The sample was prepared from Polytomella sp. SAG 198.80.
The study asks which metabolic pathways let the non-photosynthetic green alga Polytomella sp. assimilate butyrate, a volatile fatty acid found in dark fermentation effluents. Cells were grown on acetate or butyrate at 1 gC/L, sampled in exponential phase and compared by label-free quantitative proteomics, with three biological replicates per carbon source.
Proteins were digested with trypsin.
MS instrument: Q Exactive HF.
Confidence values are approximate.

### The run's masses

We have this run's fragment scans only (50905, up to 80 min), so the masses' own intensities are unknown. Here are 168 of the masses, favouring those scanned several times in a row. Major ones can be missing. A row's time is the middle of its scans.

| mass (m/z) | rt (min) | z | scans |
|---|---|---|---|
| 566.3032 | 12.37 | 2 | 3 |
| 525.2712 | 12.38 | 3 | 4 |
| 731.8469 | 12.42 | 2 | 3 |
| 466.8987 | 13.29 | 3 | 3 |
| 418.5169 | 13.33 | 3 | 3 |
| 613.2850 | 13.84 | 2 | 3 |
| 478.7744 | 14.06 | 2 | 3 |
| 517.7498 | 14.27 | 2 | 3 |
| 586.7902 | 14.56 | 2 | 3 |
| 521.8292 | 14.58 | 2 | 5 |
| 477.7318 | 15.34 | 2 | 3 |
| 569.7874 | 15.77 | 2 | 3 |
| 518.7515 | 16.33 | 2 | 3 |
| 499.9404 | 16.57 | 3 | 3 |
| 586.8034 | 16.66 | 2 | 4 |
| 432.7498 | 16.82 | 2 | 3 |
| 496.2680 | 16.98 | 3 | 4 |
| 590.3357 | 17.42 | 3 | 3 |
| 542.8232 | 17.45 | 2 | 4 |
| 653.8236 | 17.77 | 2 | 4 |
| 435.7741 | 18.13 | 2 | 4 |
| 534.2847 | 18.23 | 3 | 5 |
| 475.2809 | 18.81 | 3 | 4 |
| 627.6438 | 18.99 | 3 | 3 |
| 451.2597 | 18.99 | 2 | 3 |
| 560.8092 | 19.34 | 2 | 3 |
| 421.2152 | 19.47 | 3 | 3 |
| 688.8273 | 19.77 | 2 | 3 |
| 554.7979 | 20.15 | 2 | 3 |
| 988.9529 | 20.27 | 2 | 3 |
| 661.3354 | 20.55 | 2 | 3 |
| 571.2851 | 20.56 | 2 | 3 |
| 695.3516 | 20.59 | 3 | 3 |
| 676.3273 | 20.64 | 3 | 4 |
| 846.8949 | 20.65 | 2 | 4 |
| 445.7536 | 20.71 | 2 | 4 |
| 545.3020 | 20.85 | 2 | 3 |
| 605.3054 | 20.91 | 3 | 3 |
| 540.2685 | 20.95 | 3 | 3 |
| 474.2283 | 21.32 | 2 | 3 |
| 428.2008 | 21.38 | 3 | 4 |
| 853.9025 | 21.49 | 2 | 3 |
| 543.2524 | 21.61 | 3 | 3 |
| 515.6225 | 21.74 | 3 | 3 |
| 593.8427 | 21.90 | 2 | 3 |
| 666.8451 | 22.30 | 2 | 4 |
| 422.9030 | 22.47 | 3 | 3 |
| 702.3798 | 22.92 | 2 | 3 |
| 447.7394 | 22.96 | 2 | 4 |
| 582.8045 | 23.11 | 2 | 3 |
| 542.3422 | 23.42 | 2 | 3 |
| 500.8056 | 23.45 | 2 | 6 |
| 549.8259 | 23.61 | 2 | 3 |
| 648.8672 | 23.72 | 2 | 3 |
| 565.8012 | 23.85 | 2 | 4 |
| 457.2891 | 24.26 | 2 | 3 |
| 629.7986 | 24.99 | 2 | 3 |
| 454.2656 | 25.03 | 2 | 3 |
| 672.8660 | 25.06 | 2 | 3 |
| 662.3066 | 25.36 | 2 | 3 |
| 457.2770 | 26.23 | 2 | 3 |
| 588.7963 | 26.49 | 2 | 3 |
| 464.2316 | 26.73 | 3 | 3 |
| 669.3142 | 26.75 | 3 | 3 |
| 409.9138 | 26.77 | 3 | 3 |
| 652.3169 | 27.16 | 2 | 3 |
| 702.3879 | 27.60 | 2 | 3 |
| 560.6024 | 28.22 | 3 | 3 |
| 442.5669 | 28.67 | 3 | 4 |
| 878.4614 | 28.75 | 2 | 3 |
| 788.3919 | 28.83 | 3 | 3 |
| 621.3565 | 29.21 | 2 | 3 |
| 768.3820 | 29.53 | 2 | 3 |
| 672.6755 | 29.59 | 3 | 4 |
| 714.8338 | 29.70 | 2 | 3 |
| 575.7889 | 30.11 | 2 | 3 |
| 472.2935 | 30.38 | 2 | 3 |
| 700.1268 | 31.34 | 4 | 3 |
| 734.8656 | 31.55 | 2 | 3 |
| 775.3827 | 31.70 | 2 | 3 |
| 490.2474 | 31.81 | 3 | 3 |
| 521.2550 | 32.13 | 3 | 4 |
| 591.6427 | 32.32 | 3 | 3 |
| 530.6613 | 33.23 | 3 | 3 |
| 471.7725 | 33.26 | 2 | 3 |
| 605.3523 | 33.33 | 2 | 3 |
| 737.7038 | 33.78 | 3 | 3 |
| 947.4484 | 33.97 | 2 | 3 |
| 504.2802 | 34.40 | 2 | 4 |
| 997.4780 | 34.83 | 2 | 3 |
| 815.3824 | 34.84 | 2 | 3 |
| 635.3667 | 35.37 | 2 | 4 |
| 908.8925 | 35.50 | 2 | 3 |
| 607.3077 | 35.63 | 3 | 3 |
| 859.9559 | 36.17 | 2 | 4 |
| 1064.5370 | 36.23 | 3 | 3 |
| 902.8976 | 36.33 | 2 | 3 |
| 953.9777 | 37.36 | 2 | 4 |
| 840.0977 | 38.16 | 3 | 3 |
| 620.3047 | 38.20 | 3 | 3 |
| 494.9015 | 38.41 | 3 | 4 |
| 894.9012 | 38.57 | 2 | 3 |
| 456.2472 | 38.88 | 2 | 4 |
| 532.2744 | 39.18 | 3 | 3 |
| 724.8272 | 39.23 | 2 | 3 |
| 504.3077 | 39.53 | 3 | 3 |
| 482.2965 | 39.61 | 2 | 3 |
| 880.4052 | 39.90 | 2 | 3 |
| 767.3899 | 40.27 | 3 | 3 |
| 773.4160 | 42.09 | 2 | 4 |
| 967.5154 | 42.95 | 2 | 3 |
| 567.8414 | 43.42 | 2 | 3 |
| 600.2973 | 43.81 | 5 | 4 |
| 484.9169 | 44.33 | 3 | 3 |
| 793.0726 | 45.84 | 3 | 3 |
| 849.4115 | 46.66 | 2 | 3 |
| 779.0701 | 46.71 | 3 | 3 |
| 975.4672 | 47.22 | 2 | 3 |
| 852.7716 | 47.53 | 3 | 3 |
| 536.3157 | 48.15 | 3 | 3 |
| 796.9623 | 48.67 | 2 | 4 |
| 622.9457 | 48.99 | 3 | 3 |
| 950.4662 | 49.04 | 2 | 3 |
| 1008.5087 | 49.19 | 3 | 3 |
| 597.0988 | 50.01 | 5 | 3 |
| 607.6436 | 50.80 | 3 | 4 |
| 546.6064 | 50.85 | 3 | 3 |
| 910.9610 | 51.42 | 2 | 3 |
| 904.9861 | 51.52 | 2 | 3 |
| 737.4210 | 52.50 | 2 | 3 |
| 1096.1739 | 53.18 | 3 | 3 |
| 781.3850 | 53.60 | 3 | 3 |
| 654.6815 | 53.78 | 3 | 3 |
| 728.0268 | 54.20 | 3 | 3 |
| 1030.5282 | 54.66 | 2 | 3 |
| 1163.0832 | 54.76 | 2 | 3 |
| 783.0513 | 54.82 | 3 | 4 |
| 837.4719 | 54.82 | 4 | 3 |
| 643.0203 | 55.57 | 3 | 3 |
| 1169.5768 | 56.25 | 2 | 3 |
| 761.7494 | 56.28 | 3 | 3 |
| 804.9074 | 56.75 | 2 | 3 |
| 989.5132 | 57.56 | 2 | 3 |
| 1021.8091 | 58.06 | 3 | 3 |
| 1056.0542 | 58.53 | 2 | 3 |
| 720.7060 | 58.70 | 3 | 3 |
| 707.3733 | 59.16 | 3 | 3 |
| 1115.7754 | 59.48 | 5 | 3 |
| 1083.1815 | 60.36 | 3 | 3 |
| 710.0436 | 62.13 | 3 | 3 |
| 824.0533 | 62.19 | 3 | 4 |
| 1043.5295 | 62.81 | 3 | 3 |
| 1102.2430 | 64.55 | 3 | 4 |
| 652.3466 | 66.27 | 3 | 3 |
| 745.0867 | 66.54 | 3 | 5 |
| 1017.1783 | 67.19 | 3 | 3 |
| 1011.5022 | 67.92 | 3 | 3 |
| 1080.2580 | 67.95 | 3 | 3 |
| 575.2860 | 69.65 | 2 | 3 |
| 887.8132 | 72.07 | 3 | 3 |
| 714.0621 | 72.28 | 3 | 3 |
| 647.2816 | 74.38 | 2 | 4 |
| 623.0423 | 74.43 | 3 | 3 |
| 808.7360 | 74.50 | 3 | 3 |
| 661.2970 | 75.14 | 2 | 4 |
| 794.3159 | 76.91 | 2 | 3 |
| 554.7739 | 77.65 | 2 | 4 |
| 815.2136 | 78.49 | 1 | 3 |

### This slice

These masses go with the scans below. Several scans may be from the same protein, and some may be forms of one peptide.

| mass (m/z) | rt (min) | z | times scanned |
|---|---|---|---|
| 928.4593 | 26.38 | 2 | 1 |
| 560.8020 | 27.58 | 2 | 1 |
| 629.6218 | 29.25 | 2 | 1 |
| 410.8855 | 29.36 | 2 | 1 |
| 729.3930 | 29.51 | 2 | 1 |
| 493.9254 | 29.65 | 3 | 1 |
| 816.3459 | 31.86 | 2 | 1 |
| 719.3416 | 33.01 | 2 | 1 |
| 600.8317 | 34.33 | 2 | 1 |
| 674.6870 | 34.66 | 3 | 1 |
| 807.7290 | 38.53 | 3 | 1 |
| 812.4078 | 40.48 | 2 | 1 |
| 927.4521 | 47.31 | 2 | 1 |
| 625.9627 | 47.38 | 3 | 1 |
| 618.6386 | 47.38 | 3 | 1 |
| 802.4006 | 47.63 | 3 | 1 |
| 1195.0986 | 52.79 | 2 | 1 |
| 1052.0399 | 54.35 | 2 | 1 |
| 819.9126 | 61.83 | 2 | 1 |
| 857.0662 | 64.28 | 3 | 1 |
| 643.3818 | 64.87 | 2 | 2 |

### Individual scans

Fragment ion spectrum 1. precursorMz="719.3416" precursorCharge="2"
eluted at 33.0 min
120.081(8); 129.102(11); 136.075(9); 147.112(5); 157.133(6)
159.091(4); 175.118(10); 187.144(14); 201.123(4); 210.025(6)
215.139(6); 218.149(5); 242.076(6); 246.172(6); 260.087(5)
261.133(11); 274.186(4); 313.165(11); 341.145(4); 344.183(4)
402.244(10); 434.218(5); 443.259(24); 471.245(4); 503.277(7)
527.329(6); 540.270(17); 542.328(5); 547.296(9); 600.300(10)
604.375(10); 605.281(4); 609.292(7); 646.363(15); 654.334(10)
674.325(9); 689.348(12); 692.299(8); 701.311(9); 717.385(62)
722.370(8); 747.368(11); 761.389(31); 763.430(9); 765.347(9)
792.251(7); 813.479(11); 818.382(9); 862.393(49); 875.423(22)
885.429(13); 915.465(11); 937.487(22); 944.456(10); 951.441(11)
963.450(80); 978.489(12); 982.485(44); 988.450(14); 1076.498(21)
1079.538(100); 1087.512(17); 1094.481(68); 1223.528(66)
Peak annotations:
ion	m/z
y1+	175.118
a2+	187.144
b2+	215.139
y2+	274.186
b3+	344.183
y3+	434.218
y4+	547.296
y5+	646.363
y6+	761.389
y8+	963.450
y9-H2O+	1076.498
y9+	1094.481
y10+	1223.528
Top hit: TLEMSDDVLC[+57.0215]VR
Confidence: 99%
Source protein: Small-subunit processome Utp12 domain-containing protein (PPAR00522_LOCUS7549, A0A7S0USY5, Polytomella parva)

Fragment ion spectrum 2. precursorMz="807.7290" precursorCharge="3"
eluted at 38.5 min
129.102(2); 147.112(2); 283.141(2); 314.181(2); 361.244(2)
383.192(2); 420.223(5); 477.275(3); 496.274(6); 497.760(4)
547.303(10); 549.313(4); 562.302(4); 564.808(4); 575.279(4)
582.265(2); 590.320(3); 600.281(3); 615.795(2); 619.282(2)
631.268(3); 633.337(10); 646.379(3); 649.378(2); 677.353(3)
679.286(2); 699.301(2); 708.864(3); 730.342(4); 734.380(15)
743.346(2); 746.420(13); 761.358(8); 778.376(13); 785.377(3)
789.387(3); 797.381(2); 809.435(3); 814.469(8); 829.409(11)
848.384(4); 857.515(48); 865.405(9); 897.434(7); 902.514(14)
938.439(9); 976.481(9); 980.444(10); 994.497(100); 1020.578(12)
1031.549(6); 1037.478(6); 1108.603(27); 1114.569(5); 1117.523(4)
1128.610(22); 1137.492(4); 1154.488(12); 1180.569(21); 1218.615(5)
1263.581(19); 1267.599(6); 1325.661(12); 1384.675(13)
Peak annotations:
ion	m/z
y1-H2O+	129.102
y1+	147.112
b4-H2O+	283.141
y5+	562.302
y11++	564.808
y6+	633.337
y7+	746.420
y18++	897.434
y9+	902.514
y10+	1031.549
y11+	1128.610
Top hit: AGTAVDIM[+15.9949]M[+15.9949]GVGGTPEGVIAAC[+57.0215]ALK
Confidence: 90%
Source protein: Fructose-bisphosphatase (PPAR00522_LOCUS13262, A0A7S0V5S2, Polytomella parva)

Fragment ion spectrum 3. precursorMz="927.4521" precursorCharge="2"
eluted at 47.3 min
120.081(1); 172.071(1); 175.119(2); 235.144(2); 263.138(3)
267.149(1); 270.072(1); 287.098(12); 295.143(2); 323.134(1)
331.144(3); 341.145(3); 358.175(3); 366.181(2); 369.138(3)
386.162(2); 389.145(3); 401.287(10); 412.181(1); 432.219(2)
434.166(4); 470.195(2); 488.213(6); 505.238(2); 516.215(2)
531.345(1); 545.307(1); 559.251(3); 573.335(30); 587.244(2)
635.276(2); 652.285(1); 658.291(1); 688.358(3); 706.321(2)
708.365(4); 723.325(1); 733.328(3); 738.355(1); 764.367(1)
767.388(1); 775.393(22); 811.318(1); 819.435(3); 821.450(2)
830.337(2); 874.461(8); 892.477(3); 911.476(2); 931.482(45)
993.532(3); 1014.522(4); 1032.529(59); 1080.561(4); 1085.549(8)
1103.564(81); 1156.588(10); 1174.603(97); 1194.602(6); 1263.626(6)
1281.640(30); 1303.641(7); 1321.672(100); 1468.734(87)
Peak annotations:
ion	m/z
immonium F	120.081
b2+	172.071
y1+	175.119
FF-CO internal	267.149
b3-NH3+	270.072
b3+	287.098
FF internal	295.143
FFA internal	366.181
b4-NH3+	369.138
b4+	386.162
y3+	401.287
y5+	573.335
y6+	688.358
b7-H2O+	733.328
y7+	775.393
y8+	874.461
y9+	931.482
y10-H2O+	1014.522
y10+	1032.529
y11-H2O+	1085.549
y11+	1103.564
y12-H2O+	1156.588
y12+	1174.603
y13+	1321.672
y14+	1468.734
Top hit: GNDVFFAATGVSDGDLLR
Confidence: 99%
Source protein: Fructose-bisphosphatase (PPAR00522_LOCUS13262, A0A7S0V5S2, Polytomella parva)

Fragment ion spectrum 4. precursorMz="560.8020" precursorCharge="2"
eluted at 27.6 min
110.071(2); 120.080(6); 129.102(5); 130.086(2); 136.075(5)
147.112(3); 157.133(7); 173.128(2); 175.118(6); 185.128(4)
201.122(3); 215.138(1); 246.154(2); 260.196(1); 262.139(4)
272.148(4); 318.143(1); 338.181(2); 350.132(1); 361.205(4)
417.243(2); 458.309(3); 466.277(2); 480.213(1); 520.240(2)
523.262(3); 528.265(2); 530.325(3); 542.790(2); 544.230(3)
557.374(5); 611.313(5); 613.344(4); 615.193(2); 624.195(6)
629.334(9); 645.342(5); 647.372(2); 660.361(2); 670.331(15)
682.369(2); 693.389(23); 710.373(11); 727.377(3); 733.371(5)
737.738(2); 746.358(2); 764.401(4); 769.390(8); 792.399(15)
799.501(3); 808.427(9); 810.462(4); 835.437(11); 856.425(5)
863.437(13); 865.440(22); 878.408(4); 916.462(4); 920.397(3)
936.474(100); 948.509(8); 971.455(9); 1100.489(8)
Peak annotations:
ion	m/z
immonium Y	136.075
a2+	157.133
y1+	175.118
b2+	185.128
y3+	417.243
y4+	530.325
y5+	693.389
y7+	865.440
y8+	936.474
Top hit: AIAGDYLLER
Confidence: 99%
Source protein: AMP-dependent synthetase/ligase domain-containing protein (PPAR00522_LOCUS19134, A0A7S0YMV6, Polytomella parva)

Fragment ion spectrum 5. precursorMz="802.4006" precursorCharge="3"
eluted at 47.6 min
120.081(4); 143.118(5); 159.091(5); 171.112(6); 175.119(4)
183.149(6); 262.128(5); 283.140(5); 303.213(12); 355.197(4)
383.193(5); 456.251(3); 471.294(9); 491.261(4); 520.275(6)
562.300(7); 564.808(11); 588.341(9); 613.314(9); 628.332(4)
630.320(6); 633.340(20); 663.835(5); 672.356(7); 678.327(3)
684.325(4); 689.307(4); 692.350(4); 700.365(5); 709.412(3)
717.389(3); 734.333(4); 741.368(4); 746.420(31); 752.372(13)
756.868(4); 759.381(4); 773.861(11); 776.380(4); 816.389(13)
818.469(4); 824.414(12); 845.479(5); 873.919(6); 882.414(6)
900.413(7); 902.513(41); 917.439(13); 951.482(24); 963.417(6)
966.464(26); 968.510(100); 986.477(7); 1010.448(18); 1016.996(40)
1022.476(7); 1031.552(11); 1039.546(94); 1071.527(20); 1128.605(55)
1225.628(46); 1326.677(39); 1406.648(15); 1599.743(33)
Relative to scan 2, the neutral mass is about 15.99 Da lighter. Shared peaks include scan 2's y5+, y6+, y7+, y9+, y10+, y11+ and y11++.
Peak annotations:
ion	m/z
b4-H2O+	283.140
PEGV internal	383.193
y4+	491.261
y5+	562.300
y11++	564.808
b7+	628.332
y6+	633.340
y14-NH3++	663.835
y14++	672.356
b8-H2O+	741.368
y7+	746.420
b8+	759.381
y8+	845.479
y9+	902.513
b10+	963.417
y10+	1031.552
y11+	1128.605
y14-NH3+	1326.677
Top hit: AGTAVDIMM[+15.9949]GVGGTPEGVIAAC[+57.0215]ALK
Confidence: 80%
Close rivals: AGTAVDIM[+15.9949]MGVGGTPEGVIAAC[+57.0215]ALK (20%)
Source protein: Fructose-bisphosphatase (PPAR00522_LOCUS13262, A0A7S0V5S2, Polytomella parva)

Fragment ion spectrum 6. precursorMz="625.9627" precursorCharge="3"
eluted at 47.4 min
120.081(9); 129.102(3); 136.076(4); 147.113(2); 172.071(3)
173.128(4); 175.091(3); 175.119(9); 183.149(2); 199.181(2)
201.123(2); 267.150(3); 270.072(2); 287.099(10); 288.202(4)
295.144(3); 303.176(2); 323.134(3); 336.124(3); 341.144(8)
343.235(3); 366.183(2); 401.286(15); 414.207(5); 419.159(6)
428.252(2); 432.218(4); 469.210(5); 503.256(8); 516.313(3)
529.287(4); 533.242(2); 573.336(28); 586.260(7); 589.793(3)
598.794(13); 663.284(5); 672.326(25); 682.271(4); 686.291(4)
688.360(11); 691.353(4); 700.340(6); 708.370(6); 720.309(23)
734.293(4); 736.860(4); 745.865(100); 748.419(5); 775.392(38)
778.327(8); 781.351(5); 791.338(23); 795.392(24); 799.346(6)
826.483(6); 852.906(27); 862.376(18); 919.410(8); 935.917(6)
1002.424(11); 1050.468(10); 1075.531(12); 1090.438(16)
Peak annotations: none made
Top hit: not identified

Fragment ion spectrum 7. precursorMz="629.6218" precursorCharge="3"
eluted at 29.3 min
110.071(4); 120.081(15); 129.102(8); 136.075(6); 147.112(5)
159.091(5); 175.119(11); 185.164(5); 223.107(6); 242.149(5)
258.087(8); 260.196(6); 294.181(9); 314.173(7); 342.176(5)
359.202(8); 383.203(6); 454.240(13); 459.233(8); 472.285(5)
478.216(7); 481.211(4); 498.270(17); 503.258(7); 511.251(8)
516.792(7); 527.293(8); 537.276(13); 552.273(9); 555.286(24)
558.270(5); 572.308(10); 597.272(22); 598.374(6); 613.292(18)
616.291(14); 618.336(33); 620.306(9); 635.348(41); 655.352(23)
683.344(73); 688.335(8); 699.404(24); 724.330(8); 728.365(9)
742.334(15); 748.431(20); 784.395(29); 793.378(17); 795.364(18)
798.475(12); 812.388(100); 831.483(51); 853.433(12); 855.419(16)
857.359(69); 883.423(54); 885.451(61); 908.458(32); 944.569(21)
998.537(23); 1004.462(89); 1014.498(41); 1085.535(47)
Peak annotations:
ion	m/z
immonium F	120.081
y1-H2O+	129.102
y1+	147.112
y2+	294.181
b6++	342.176
b3+	383.203
b4+	454.240
y4+	498.270
a5+	527.293
b5-H2O+	537.276
b5+	555.286
y5+	613.292
a6+	655.352
b6+	683.344
y6-H2O+	724.330
y6+	742.334
a7+	784.395
b7-NH3+	795.364
b7+	812.388
y7+	857.359
b8+	883.423
Top hit: RPEATQEAFDEDGFFK
Confidence: 99%
Source protein: AMP-dependent synthetase/ligase domain-containing protein (PPAR00522_LOCUS19134, A0A7S0YMV6, Polytomella parva)

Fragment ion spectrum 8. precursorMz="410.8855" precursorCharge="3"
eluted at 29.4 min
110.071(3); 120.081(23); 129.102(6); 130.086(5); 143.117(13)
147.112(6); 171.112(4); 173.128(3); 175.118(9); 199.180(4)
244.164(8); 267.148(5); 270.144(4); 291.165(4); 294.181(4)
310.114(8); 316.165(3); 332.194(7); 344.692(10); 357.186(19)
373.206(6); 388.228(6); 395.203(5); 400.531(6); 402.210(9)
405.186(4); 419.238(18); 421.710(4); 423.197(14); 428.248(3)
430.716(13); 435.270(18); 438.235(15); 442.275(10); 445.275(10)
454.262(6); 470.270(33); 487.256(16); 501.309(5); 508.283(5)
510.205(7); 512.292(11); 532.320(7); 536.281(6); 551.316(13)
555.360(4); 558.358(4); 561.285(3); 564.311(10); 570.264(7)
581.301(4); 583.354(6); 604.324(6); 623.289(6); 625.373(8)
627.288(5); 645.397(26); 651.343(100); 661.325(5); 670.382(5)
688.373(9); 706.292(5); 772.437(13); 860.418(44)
Peak annotations:
ion	m/z
immonium H	110.071
immonium F	120.081
y1-H2O+	129.102
y1-NH3+	130.086
y1+	147.112
y3+	291.165
GDH internal	310.114
y6++	344.692
y7++	402.210
y8-H2O++	421.710
LGDH internal	423.197
b5+	428.248
y8++	430.716
y4+	438.235
y9++	487.256
y5+	551.316
y6+	688.373
y8+	860.418
Top hit: SGLLGDHLFGSK
Confidence: 99%
Source protein: Bifunctional lysine-specific demethylase and histidyl-hydroxylase (PPAR00522_LOCUS12460, A0A7S0V8B5, Polytomella parva)
Another precursor seems to contribute: RAELLSIINAK (3+), giving y3+ 332.194, b3+ 357.186, y4+ 445.275, b4+ 470.270, y5+ 558.358, b5+ 583.354, b6+ 670.382

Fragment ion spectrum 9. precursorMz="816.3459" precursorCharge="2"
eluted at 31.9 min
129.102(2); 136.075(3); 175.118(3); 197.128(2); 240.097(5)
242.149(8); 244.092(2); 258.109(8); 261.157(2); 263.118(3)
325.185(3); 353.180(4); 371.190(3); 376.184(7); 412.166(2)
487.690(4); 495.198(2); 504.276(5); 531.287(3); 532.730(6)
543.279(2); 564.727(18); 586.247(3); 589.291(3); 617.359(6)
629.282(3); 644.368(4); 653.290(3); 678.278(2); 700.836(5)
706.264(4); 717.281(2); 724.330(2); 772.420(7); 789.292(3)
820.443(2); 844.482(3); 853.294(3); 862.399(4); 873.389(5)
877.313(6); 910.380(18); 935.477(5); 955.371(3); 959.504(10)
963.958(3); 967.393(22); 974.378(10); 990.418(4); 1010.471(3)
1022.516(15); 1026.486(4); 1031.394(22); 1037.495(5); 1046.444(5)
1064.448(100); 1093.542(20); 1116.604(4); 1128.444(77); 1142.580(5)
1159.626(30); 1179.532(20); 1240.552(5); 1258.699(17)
Peak annotations:
ion	m/z
y1-H2O+	129.102
immonium Y	136.075
b3+	242.149
LFD internal	376.184
y7++	487.690
y9-CH4SO++	532.730
y9++	564.727
y4+	586.247
y5-CH4SO+	653.290
PGPC[+57.0215]MY internal	706.264
y5+	717.281
y6+	877.313
y7-CH4SO+	910.380
y8-CH4SO+	967.393
y7+	974.378
y8+	1031.394
b10+	1046.444
y9-CH4SO+	1064.448
y9+	1128.444
Top hit: GALFDPGPC[+57.0215]MYM[+15.9949]EK
Confidence: 98%
Source protein: Fructose-bisphosphatase (PPAR00522_LOCUS13262, A0A7S0V5S2, Polytomella parva)

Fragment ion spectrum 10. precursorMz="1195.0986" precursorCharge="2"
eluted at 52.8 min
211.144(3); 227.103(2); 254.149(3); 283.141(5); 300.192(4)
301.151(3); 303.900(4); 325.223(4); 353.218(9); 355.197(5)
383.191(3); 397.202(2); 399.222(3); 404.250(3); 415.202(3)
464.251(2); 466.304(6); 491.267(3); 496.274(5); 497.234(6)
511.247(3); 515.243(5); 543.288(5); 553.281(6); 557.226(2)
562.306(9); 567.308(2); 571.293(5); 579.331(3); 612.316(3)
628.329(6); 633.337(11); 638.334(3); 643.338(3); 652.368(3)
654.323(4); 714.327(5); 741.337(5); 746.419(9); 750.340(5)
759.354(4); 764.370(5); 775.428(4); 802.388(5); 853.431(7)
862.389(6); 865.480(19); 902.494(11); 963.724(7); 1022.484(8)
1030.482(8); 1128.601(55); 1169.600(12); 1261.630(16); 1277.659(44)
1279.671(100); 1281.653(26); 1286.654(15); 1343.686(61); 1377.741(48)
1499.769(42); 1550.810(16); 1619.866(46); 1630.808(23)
Relative to scan 2, this peptide measures about 31.98 Da lighter. The peaks in common include scan 2's y5+, y6+, y7+, y9+ and y11+.
Peak annotations:
ion	m/z
b4-H2O+	283.141
b4+	301.151
PEGV internal	383.191
AVDI internal	399.222
y4+	491.267
PEGVI internal	496.274
b6-H2O+	497.234
b6+	515.243
y5+	562.306
PEGVIA internal	567.308
b7+	628.329
y6+	633.337
y7+	746.419
b8+	759.354
y9+	902.494
y11+	1128.601
y13+	1286.654
y14+	1343.686
y16+	1499.769
y17+	1630.808
Top hit: AGTAVDIMMGVGGTPEGVIAAC[+57.0215]ALK
Confidence: 99%
Source protein: Fructose-bisphosphatase (PPAR00522_LOCUS13262, A0A7S0V5S2, Polytomella parva)

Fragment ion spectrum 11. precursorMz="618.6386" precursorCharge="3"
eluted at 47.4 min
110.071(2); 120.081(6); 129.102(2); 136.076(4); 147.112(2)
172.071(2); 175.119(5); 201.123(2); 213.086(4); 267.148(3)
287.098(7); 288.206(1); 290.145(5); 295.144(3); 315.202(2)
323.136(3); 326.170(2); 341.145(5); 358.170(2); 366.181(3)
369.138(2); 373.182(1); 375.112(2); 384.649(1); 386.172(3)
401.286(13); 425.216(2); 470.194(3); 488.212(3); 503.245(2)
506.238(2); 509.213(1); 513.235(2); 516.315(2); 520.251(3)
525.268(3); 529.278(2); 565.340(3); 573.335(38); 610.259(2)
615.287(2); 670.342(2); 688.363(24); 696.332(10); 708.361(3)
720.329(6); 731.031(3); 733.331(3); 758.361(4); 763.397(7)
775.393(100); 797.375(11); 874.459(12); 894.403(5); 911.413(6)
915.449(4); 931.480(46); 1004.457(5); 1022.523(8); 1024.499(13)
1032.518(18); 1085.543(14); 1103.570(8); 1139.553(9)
Same neutral mass as scan 3, in a different charge state and at about the same time. Recurring here: that scan's y1+, y3+, y5+, y6+, y7+, y8+, y9+ and y11+.
Peak annotations:
ion	m/z
immonium F	120.081
b2+	172.071
y1+	175.119
FF-CO internal	267.148
b3+	287.098
y2+	288.206
FF internal	295.144
a4+	358.170
FFA internal	366.181
b4-NH3+	369.138
SDGD internal	375.112
b4+	386.172
y3+	401.286
y4+	516.315
y5+	573.335
y6+	688.363
b7-H2O+	733.331
y7-NH3+	758.361
y7+	775.393
y8+	874.459
y9+	931.480
y11+	1103.570
Top hit: GNDVFFAATGVSDGDLLR
Confidence: 99%
Source protein: Fructose-bisphosphatase (PPAR00522_LOCUS13262, A0A7S0V5S2, Polytomella parva)

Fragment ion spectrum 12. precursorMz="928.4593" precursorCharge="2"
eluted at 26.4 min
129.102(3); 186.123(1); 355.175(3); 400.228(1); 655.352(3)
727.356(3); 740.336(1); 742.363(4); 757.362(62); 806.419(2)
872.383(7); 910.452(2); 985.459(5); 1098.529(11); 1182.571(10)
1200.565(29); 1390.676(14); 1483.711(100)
Peak annotations:
ion	m/z
GK internal	186.123
b3-NH3+	355.175
y3+	400.228
b6+	655.352
y6-NH3+	740.336
y13++	742.363
y6+	757.362
y14++	806.419
y7+	872.383
y8+	985.459
y10-H2O+	1182.571
y10+	1200.565
y13+	1483.711
Top hit: WGKPSVTNLDPMEQPR at M+1
Confidence: 90%
Source protein: Fructose-bisphosphatase (PPAR00522_LOCUS13262, A0A7S0V5S2, Polytomella parva)

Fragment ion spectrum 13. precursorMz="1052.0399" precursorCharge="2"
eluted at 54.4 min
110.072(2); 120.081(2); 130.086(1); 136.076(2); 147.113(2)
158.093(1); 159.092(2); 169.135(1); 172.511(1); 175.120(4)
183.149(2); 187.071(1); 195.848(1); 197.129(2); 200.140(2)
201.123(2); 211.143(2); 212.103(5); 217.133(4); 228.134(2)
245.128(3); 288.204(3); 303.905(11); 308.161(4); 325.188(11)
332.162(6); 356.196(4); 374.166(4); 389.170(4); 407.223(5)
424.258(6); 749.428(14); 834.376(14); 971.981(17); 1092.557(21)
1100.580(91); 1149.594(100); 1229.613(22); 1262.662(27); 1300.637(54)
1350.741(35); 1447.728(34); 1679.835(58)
Peak annotations:
ion	m/z
immonium F	120.081
y1-NH3+	158.093
immonium W	159.092
y1+	175.120
PL-CO internal	183.149
SL internal	201.123
PL internal	211.143
b2+	212.103
b3-NH3+	308.161
b3+	325.188
VMT internal	332.162
NQI internal	356.196
b4-NH3+	407.223
b4+	424.258
y9+	1100.580
y10+	1229.613
b12+	1300.637
y12+	1447.728
y14+	1679.835
Top hit: NPLVMTFAEPSLSNQIWR
Confidence: 90%
Source protein: AAA+ ATPase domain-containing protein (PPAR00522_LOCUS11629, A0A7S0V2B2, Polytomella parva)

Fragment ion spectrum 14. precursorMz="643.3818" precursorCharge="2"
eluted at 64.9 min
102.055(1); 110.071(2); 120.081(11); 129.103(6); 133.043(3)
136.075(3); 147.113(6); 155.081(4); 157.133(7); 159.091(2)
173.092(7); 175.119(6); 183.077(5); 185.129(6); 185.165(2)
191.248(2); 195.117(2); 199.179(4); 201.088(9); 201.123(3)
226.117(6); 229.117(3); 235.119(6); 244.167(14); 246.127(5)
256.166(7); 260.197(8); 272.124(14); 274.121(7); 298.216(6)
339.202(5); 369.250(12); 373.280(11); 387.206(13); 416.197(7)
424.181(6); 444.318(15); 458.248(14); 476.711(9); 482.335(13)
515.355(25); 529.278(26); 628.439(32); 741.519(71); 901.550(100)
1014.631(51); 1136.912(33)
Peak annotations:
ion	m/z
a1+	102.055
y1-H2O+	129.103
immonium C(cam)	133.043
y1+	147.113
AL-CO internal	157.133
a2+	173.092
b2-H2O+	183.077
AL internal	185.129
b2+	201.088
LC[+57.0215]-CO internal	246.127
AAL internal	256.166
y2+	260.197
b3+	272.124
LC[+57.0215] internal	274.121
LLAA internal	369.250
y3+	373.280
LC[+57.0215]L internal	387.206
AALC[+57.0215] internal	416.197
y4+	444.318
y5+	515.355
y6+	628.439
y7+	741.519
y8+	901.550
y9+	1014.631
Top hit: EAALC[+57.0215]LLAALLK
Confidence: 99%
Source protein: Nucleotide exchange factor Fes1 domain-containing protein (PPAR00522_LOCUS22437, A0A7S0VY40, Polytomella parva)

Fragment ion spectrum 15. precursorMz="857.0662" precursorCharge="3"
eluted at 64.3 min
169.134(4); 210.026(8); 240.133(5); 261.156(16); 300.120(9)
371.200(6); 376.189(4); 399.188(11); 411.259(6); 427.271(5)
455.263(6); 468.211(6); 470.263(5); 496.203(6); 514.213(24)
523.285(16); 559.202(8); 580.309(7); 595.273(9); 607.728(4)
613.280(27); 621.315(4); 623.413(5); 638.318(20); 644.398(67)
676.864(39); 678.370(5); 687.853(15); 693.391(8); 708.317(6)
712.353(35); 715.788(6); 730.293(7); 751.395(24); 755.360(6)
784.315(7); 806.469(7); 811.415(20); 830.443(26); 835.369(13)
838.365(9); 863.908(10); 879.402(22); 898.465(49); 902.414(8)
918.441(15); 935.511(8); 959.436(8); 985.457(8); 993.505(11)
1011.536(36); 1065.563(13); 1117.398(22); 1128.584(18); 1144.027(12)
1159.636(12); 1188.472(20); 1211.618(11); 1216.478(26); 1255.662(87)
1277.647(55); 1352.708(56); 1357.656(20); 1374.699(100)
Peak annotations: none made
Top hit: not identified

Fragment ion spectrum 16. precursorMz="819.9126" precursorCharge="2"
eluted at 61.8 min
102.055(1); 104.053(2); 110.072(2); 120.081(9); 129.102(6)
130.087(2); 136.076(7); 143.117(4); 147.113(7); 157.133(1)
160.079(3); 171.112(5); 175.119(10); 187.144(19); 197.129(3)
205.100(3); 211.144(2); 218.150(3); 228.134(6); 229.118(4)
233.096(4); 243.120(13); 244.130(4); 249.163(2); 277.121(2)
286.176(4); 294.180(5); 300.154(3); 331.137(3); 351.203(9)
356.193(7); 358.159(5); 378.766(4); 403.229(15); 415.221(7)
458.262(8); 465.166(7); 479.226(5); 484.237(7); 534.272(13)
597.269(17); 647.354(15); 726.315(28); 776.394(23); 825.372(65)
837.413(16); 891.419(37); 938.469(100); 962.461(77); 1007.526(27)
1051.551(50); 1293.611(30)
Peak annotations:
ion	m/z
immonium E	102.055
immonium M	104.053
immonium F	120.081
y1-H2O+	129.102
y1-NH3+	130.087
y1+	147.113
a2+	205.100
LN internal	228.134
VE internal	229.118
b2+	233.096
y2+	294.180
y3+	351.203
LNQ internal	356.193
y5+	597.269
y6+	726.315
y7+	825.372
y8+	938.469
y9+	1051.551
Top hit: MTLNQLLVEMDGFK
Confidence: 99%
Source protein: AAA+ ATPase domain-containing protein (PPAR00522_LOCUS11629, A0A7S0V2B2, Polytomella parva)

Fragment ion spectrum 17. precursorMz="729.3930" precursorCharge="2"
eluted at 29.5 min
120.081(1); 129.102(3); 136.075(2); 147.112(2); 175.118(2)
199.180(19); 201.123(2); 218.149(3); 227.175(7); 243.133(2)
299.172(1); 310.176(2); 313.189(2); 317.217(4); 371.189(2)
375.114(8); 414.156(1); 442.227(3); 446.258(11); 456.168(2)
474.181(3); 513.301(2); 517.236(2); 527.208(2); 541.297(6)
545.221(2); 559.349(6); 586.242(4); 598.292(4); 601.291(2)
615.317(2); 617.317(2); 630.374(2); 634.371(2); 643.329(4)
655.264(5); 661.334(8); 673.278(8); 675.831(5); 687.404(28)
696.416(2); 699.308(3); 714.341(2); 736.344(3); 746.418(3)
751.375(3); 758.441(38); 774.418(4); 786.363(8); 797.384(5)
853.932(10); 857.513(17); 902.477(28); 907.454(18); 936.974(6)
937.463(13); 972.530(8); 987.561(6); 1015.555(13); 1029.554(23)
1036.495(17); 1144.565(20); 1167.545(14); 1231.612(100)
Peak annotations:
ion	m/z
y1-H2O+	129.102
y1+	147.112
a2+	199.180
y2-NH3+	201.123
y2+	218.149
b2+	227.175
IE internal	243.133
VAGA internal	299.172
AGAI internal	313.189
y3+	317.217
GAIE internal	371.189
SDGD internal	375.114
y4+	446.258
y5+	559.349
y6+	630.374
y7+	687.404
y8+	758.441
y9+	857.513
y10+	972.530
y11+	1029.554
y12+	1144.565
y13+	1231.612
Top hit: LISDGDVAGAIEVAK
Confidence: 99%
Source protein: Fructose-bisphosphatase (PPAR00522_LOCUS13262, A0A7S0V5S2, Polytomella parva)

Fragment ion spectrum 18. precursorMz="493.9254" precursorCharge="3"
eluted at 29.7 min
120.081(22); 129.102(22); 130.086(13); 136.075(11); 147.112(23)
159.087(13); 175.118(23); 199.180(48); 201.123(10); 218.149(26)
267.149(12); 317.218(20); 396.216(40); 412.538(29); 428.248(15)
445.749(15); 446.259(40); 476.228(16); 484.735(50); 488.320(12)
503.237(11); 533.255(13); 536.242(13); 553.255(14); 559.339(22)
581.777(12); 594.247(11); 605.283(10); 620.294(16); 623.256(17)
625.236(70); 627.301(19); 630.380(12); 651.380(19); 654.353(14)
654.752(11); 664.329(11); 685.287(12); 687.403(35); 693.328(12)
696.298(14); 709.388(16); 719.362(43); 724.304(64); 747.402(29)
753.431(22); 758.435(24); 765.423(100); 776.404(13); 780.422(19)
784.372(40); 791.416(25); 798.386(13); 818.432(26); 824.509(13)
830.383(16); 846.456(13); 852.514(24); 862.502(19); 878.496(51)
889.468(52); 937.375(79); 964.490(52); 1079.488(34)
Compared with scan 17, the neutral mass is about 21.98 Da heavier. The peaks in common include scan 17's y1+, y2+, y3+, y4+, y5+, y6+, y7+ and y8+.
Peak annotations:
ion	m/z
y1-H2O+	129.102
y1-NH3+	130.086
y1+	147.112
a2+	199.180
y2-NH3+	201.123
y2+	218.149
y3+	317.218
y4-H2O+	428.248
y4+	446.259
y5+	559.339
b6+	623.256
y13++	627.301
y6+	630.380
y7+	687.403
y8+	758.435
Top hit: LISDGDVAGAIEVAK with a sodium ion in place of a proton (+21.982 Da); the site is not settled
Confidence: 90%
Source protein: Fructose-bisphosphatase (PPAR00522_LOCUS13262, A0A7S0V5S2, Polytomella parva)

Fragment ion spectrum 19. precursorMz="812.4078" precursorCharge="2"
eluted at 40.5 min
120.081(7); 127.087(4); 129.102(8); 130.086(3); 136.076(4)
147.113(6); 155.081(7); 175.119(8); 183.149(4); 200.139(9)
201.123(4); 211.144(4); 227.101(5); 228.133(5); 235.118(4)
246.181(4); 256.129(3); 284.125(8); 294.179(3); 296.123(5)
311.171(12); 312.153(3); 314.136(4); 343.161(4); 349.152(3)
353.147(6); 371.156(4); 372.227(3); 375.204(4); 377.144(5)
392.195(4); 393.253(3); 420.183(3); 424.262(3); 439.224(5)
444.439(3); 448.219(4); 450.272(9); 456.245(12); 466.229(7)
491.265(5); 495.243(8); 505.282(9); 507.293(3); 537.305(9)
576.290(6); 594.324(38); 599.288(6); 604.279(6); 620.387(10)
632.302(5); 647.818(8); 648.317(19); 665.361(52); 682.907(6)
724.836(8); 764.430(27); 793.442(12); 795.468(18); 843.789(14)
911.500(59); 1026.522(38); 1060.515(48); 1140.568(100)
Peak annotations:
ion	m/z
immonium F	120.081
a2+	127.087
y1-H2O+	129.102
y1-NH3+	130.086
y1+	147.113
b2+	155.081
LN-CO internal	200.139
SL internal	201.123
PE internal	227.101
LN internal	228.133
y2+	246.181
a3+	256.129
b3+	284.125
PES-H2O internal	296.123
PES internal	314.136
a4+	343.161
GSGF internal	349.152
b4-H2O+	353.147
b4+	371.156
FVAG internal	375.204
NDF internal	377.144
y3+	393.253
y4+	450.272
b5-H2O+	466.229
y5+	537.305
y6+	594.324
y7+	665.361
y8+	764.430
y9+	911.500
y10+	1026.522
y11+	1140.568
Top hit: GPESLNDFVAGSGFVK
Confidence: 99%
Source protein: Glucose-6-phosphate 1-dehydrogenase (PPAR00522_LOCUS2443, A0A7S0ULJ0, Polytomella parva)

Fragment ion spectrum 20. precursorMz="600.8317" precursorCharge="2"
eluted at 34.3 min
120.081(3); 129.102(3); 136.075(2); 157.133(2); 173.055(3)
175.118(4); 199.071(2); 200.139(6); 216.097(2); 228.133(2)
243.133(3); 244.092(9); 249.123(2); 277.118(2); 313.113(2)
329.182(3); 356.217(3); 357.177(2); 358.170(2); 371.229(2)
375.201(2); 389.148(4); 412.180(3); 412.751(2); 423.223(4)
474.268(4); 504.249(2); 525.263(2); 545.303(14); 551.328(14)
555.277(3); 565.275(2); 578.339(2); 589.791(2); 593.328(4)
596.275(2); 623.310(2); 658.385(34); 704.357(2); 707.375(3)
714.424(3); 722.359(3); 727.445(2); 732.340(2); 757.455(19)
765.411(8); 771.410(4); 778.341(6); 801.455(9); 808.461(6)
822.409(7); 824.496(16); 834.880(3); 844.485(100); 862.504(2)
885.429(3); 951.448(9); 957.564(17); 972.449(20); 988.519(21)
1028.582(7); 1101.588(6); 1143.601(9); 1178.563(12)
Peak annotations:
ion	m/z
b2+	173.055
y1+	175.118
a3+	216.097
b3+	244.092
a4+	329.182
b4+	357.177
y3-NH3+	358.170
AISV internal	371.229
y3+	375.201
y4+	474.268
b6-H2O+	525.263
y5+	545.303
y6+	658.385
y7+	757.455
b9-H2O+	808.461
y8+	844.485
y9+	957.564
Top hit: N[+0.9840]GAISVIAVAER
Confidence: 98%
Source protein: Fructose-bisphosphatase (PPAR00522_LOCUS13262, A0A7S0V5S2, Polytomella parva)

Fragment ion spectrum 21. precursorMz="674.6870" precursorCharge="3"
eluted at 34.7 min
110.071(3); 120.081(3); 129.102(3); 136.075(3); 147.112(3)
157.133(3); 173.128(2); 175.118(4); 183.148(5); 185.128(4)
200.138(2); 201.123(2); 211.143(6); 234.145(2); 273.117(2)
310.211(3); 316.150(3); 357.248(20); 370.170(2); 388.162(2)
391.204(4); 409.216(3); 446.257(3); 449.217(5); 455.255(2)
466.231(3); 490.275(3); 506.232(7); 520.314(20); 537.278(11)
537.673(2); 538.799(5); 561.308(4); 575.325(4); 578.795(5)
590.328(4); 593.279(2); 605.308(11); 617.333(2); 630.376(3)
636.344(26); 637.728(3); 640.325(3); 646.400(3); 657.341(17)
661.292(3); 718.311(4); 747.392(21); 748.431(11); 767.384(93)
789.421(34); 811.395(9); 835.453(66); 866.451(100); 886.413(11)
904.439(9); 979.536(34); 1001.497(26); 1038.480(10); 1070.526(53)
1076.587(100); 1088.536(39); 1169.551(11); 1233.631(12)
Peak annotations:
ion	m/z
immonium H	110.071
y1-H2O+	129.102
immonium Y	136.075
y1+	147.112
a2+	157.133
b2+	185.128
SLD internal	316.150
y3+	357.248
y4+	520.314
b6+	575.325
PHVDPD internal	661.292
y6+	748.431
b8+	789.421
y7+	835.453
b10+	1001.497
b11-H2O+	1070.526
b11+	1088.536
y11+	1233.631
Top hit: LAVGPHVDPDSVSLDYPIK
Confidence: 99%
Source protein: Fructose-bisphosphatase (PPAR00522_LOCUS13262, A0A7S0V5S2, Polytomella parva)
Another precursor seems to contribute: ASNPLVMVQAYR (2+), giving y1+ 175.118, b3+ 273.117, b4+ 370.170, y3+ 409.216, y4+ 537.278, y5+ 636.344, y6+ 767.384, y7+ 866.451, y8+ 979.536, y9+ 1076.587

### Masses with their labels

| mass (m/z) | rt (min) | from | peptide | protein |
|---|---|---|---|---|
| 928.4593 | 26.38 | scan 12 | WGKPSVTNLDPMEQPR at M+1 | Fructose-bisphosphatase (A0A7S0V5S2) |
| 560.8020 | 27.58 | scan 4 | AIAGDYLLER | AMP-dependent synthetase/ligase domain-containing protein (A0A7S0YMV6) |
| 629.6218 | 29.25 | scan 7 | RPEATQEAFDEDGFFK | AMP-dependent synthetase/ligase domain-containing protein (A0A7S0YMV6) |
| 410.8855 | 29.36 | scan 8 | SGLLGDHLFGSK | Bifunctional lysine-specific demethylase and histidyl-hydroxylase (A0A7S0V8B5) |
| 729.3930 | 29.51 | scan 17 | LISDGDVAGAIEVAK | Fructose-bisphosphatase (A0A7S0V5S2) |
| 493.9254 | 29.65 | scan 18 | LISDGDVAGAIEVAK + a sodium ion in place of a proton (+21.982 Da) (site open) | Fructose-bisphosphatase (A0A7S0V5S2) |
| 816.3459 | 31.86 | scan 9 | GALFDPGPC[+57.0215]MYM[+15.9949]EK | Fructose-bisphosphatase (A0A7S0V5S2) |
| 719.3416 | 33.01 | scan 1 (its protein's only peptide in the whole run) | TLEMSDDVLC[+57.0215]VR | Small-subunit processome Utp12 domain-containing protein (A0A7S0USY5) (rests on one peptide) |
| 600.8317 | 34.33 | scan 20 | N[+0.9840]GAISVIAVAER | Fructose-bisphosphatase (A0A7S0V5S2) |
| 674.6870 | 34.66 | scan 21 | LAVGPHVDPDSVSLDYPIK | Fructose-bisphosphatase (A0A7S0V5S2) |
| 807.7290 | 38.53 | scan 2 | AGTAVDIM[+15.9949]M[+15.9949]GVGGTPEGVIAAC[+57.0215]ALK | Fructose-bisphosphatase (A0A7S0V5S2) |
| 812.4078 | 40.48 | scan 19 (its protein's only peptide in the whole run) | GPESLNDFVAGSGFVK | Glucose-6-phosphate 1-dehydrogenase (A0A7S0ULJ0) (rests on one peptide) |
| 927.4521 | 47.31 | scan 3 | GNDVFFAATGVSDGDLLR | Fructose-bisphosphatase (A0A7S0V5S2) |
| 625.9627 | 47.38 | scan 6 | unknown | - |
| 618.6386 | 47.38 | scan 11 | GNDVFFAATGVSDGDLLR | Fructose-bisphosphatase (A0A7S0V5S2) |
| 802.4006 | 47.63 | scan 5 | AGTAVDIMM[+15.9949]GVGGTPEGVIAAC[+57.0215]ALK (site uncertain) | Fructose-bisphosphatase (A0A7S0V5S2) |
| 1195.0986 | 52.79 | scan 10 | AGTAVDIMMGVGGTPEGVIAAC[+57.0215]ALK | Fructose-bisphosphatase (A0A7S0V5S2) |
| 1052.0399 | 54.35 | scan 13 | NPLVMTFAEPSLSNQIWR | AAA+ ATPase domain-containing protein (A0A7S0V2B2) |
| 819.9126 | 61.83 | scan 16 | MTLNQLLVEMDGFK | AAA+ ATPase domain-containing protein (A0A7S0V2B2) |
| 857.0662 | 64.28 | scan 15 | unknown | - |
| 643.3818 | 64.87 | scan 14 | EAALC[+57.0215]LLAALLK | Nucleotide exchange factor Fes1 domain-containing protein (A0A7S0VY40) |

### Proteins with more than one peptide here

- Scans 2, 3, 5, 9, 10, 11, 12, 17, 18, 20 and 21: 7 peptides of Fructose-bisphosphatase (PPAR00522_LOCUS13262, A0A7S0V5S2, Polytomella parva). These scans cover residues 73-117, 160-199, 239-256 and 288-303 of its 312 residues.
- Scans 4 and 7: 2 peptides of AMP-dependent synthetase/ligase domain-containing protein (PPAR00522_LOCUS19134, A0A7S0YMV6, Polytomella parva). These scans cover residues 92-101 and 155-170 of its 309 residues.
- Scans 13 and 16: 2 peptides of AAA+ ATPase domain-containing protein (PPAR00522_LOCUS11629, A0A7S0V2B2, Polytomella parva). These scans cover residues 203-220 and 383-396 of its 785 residues.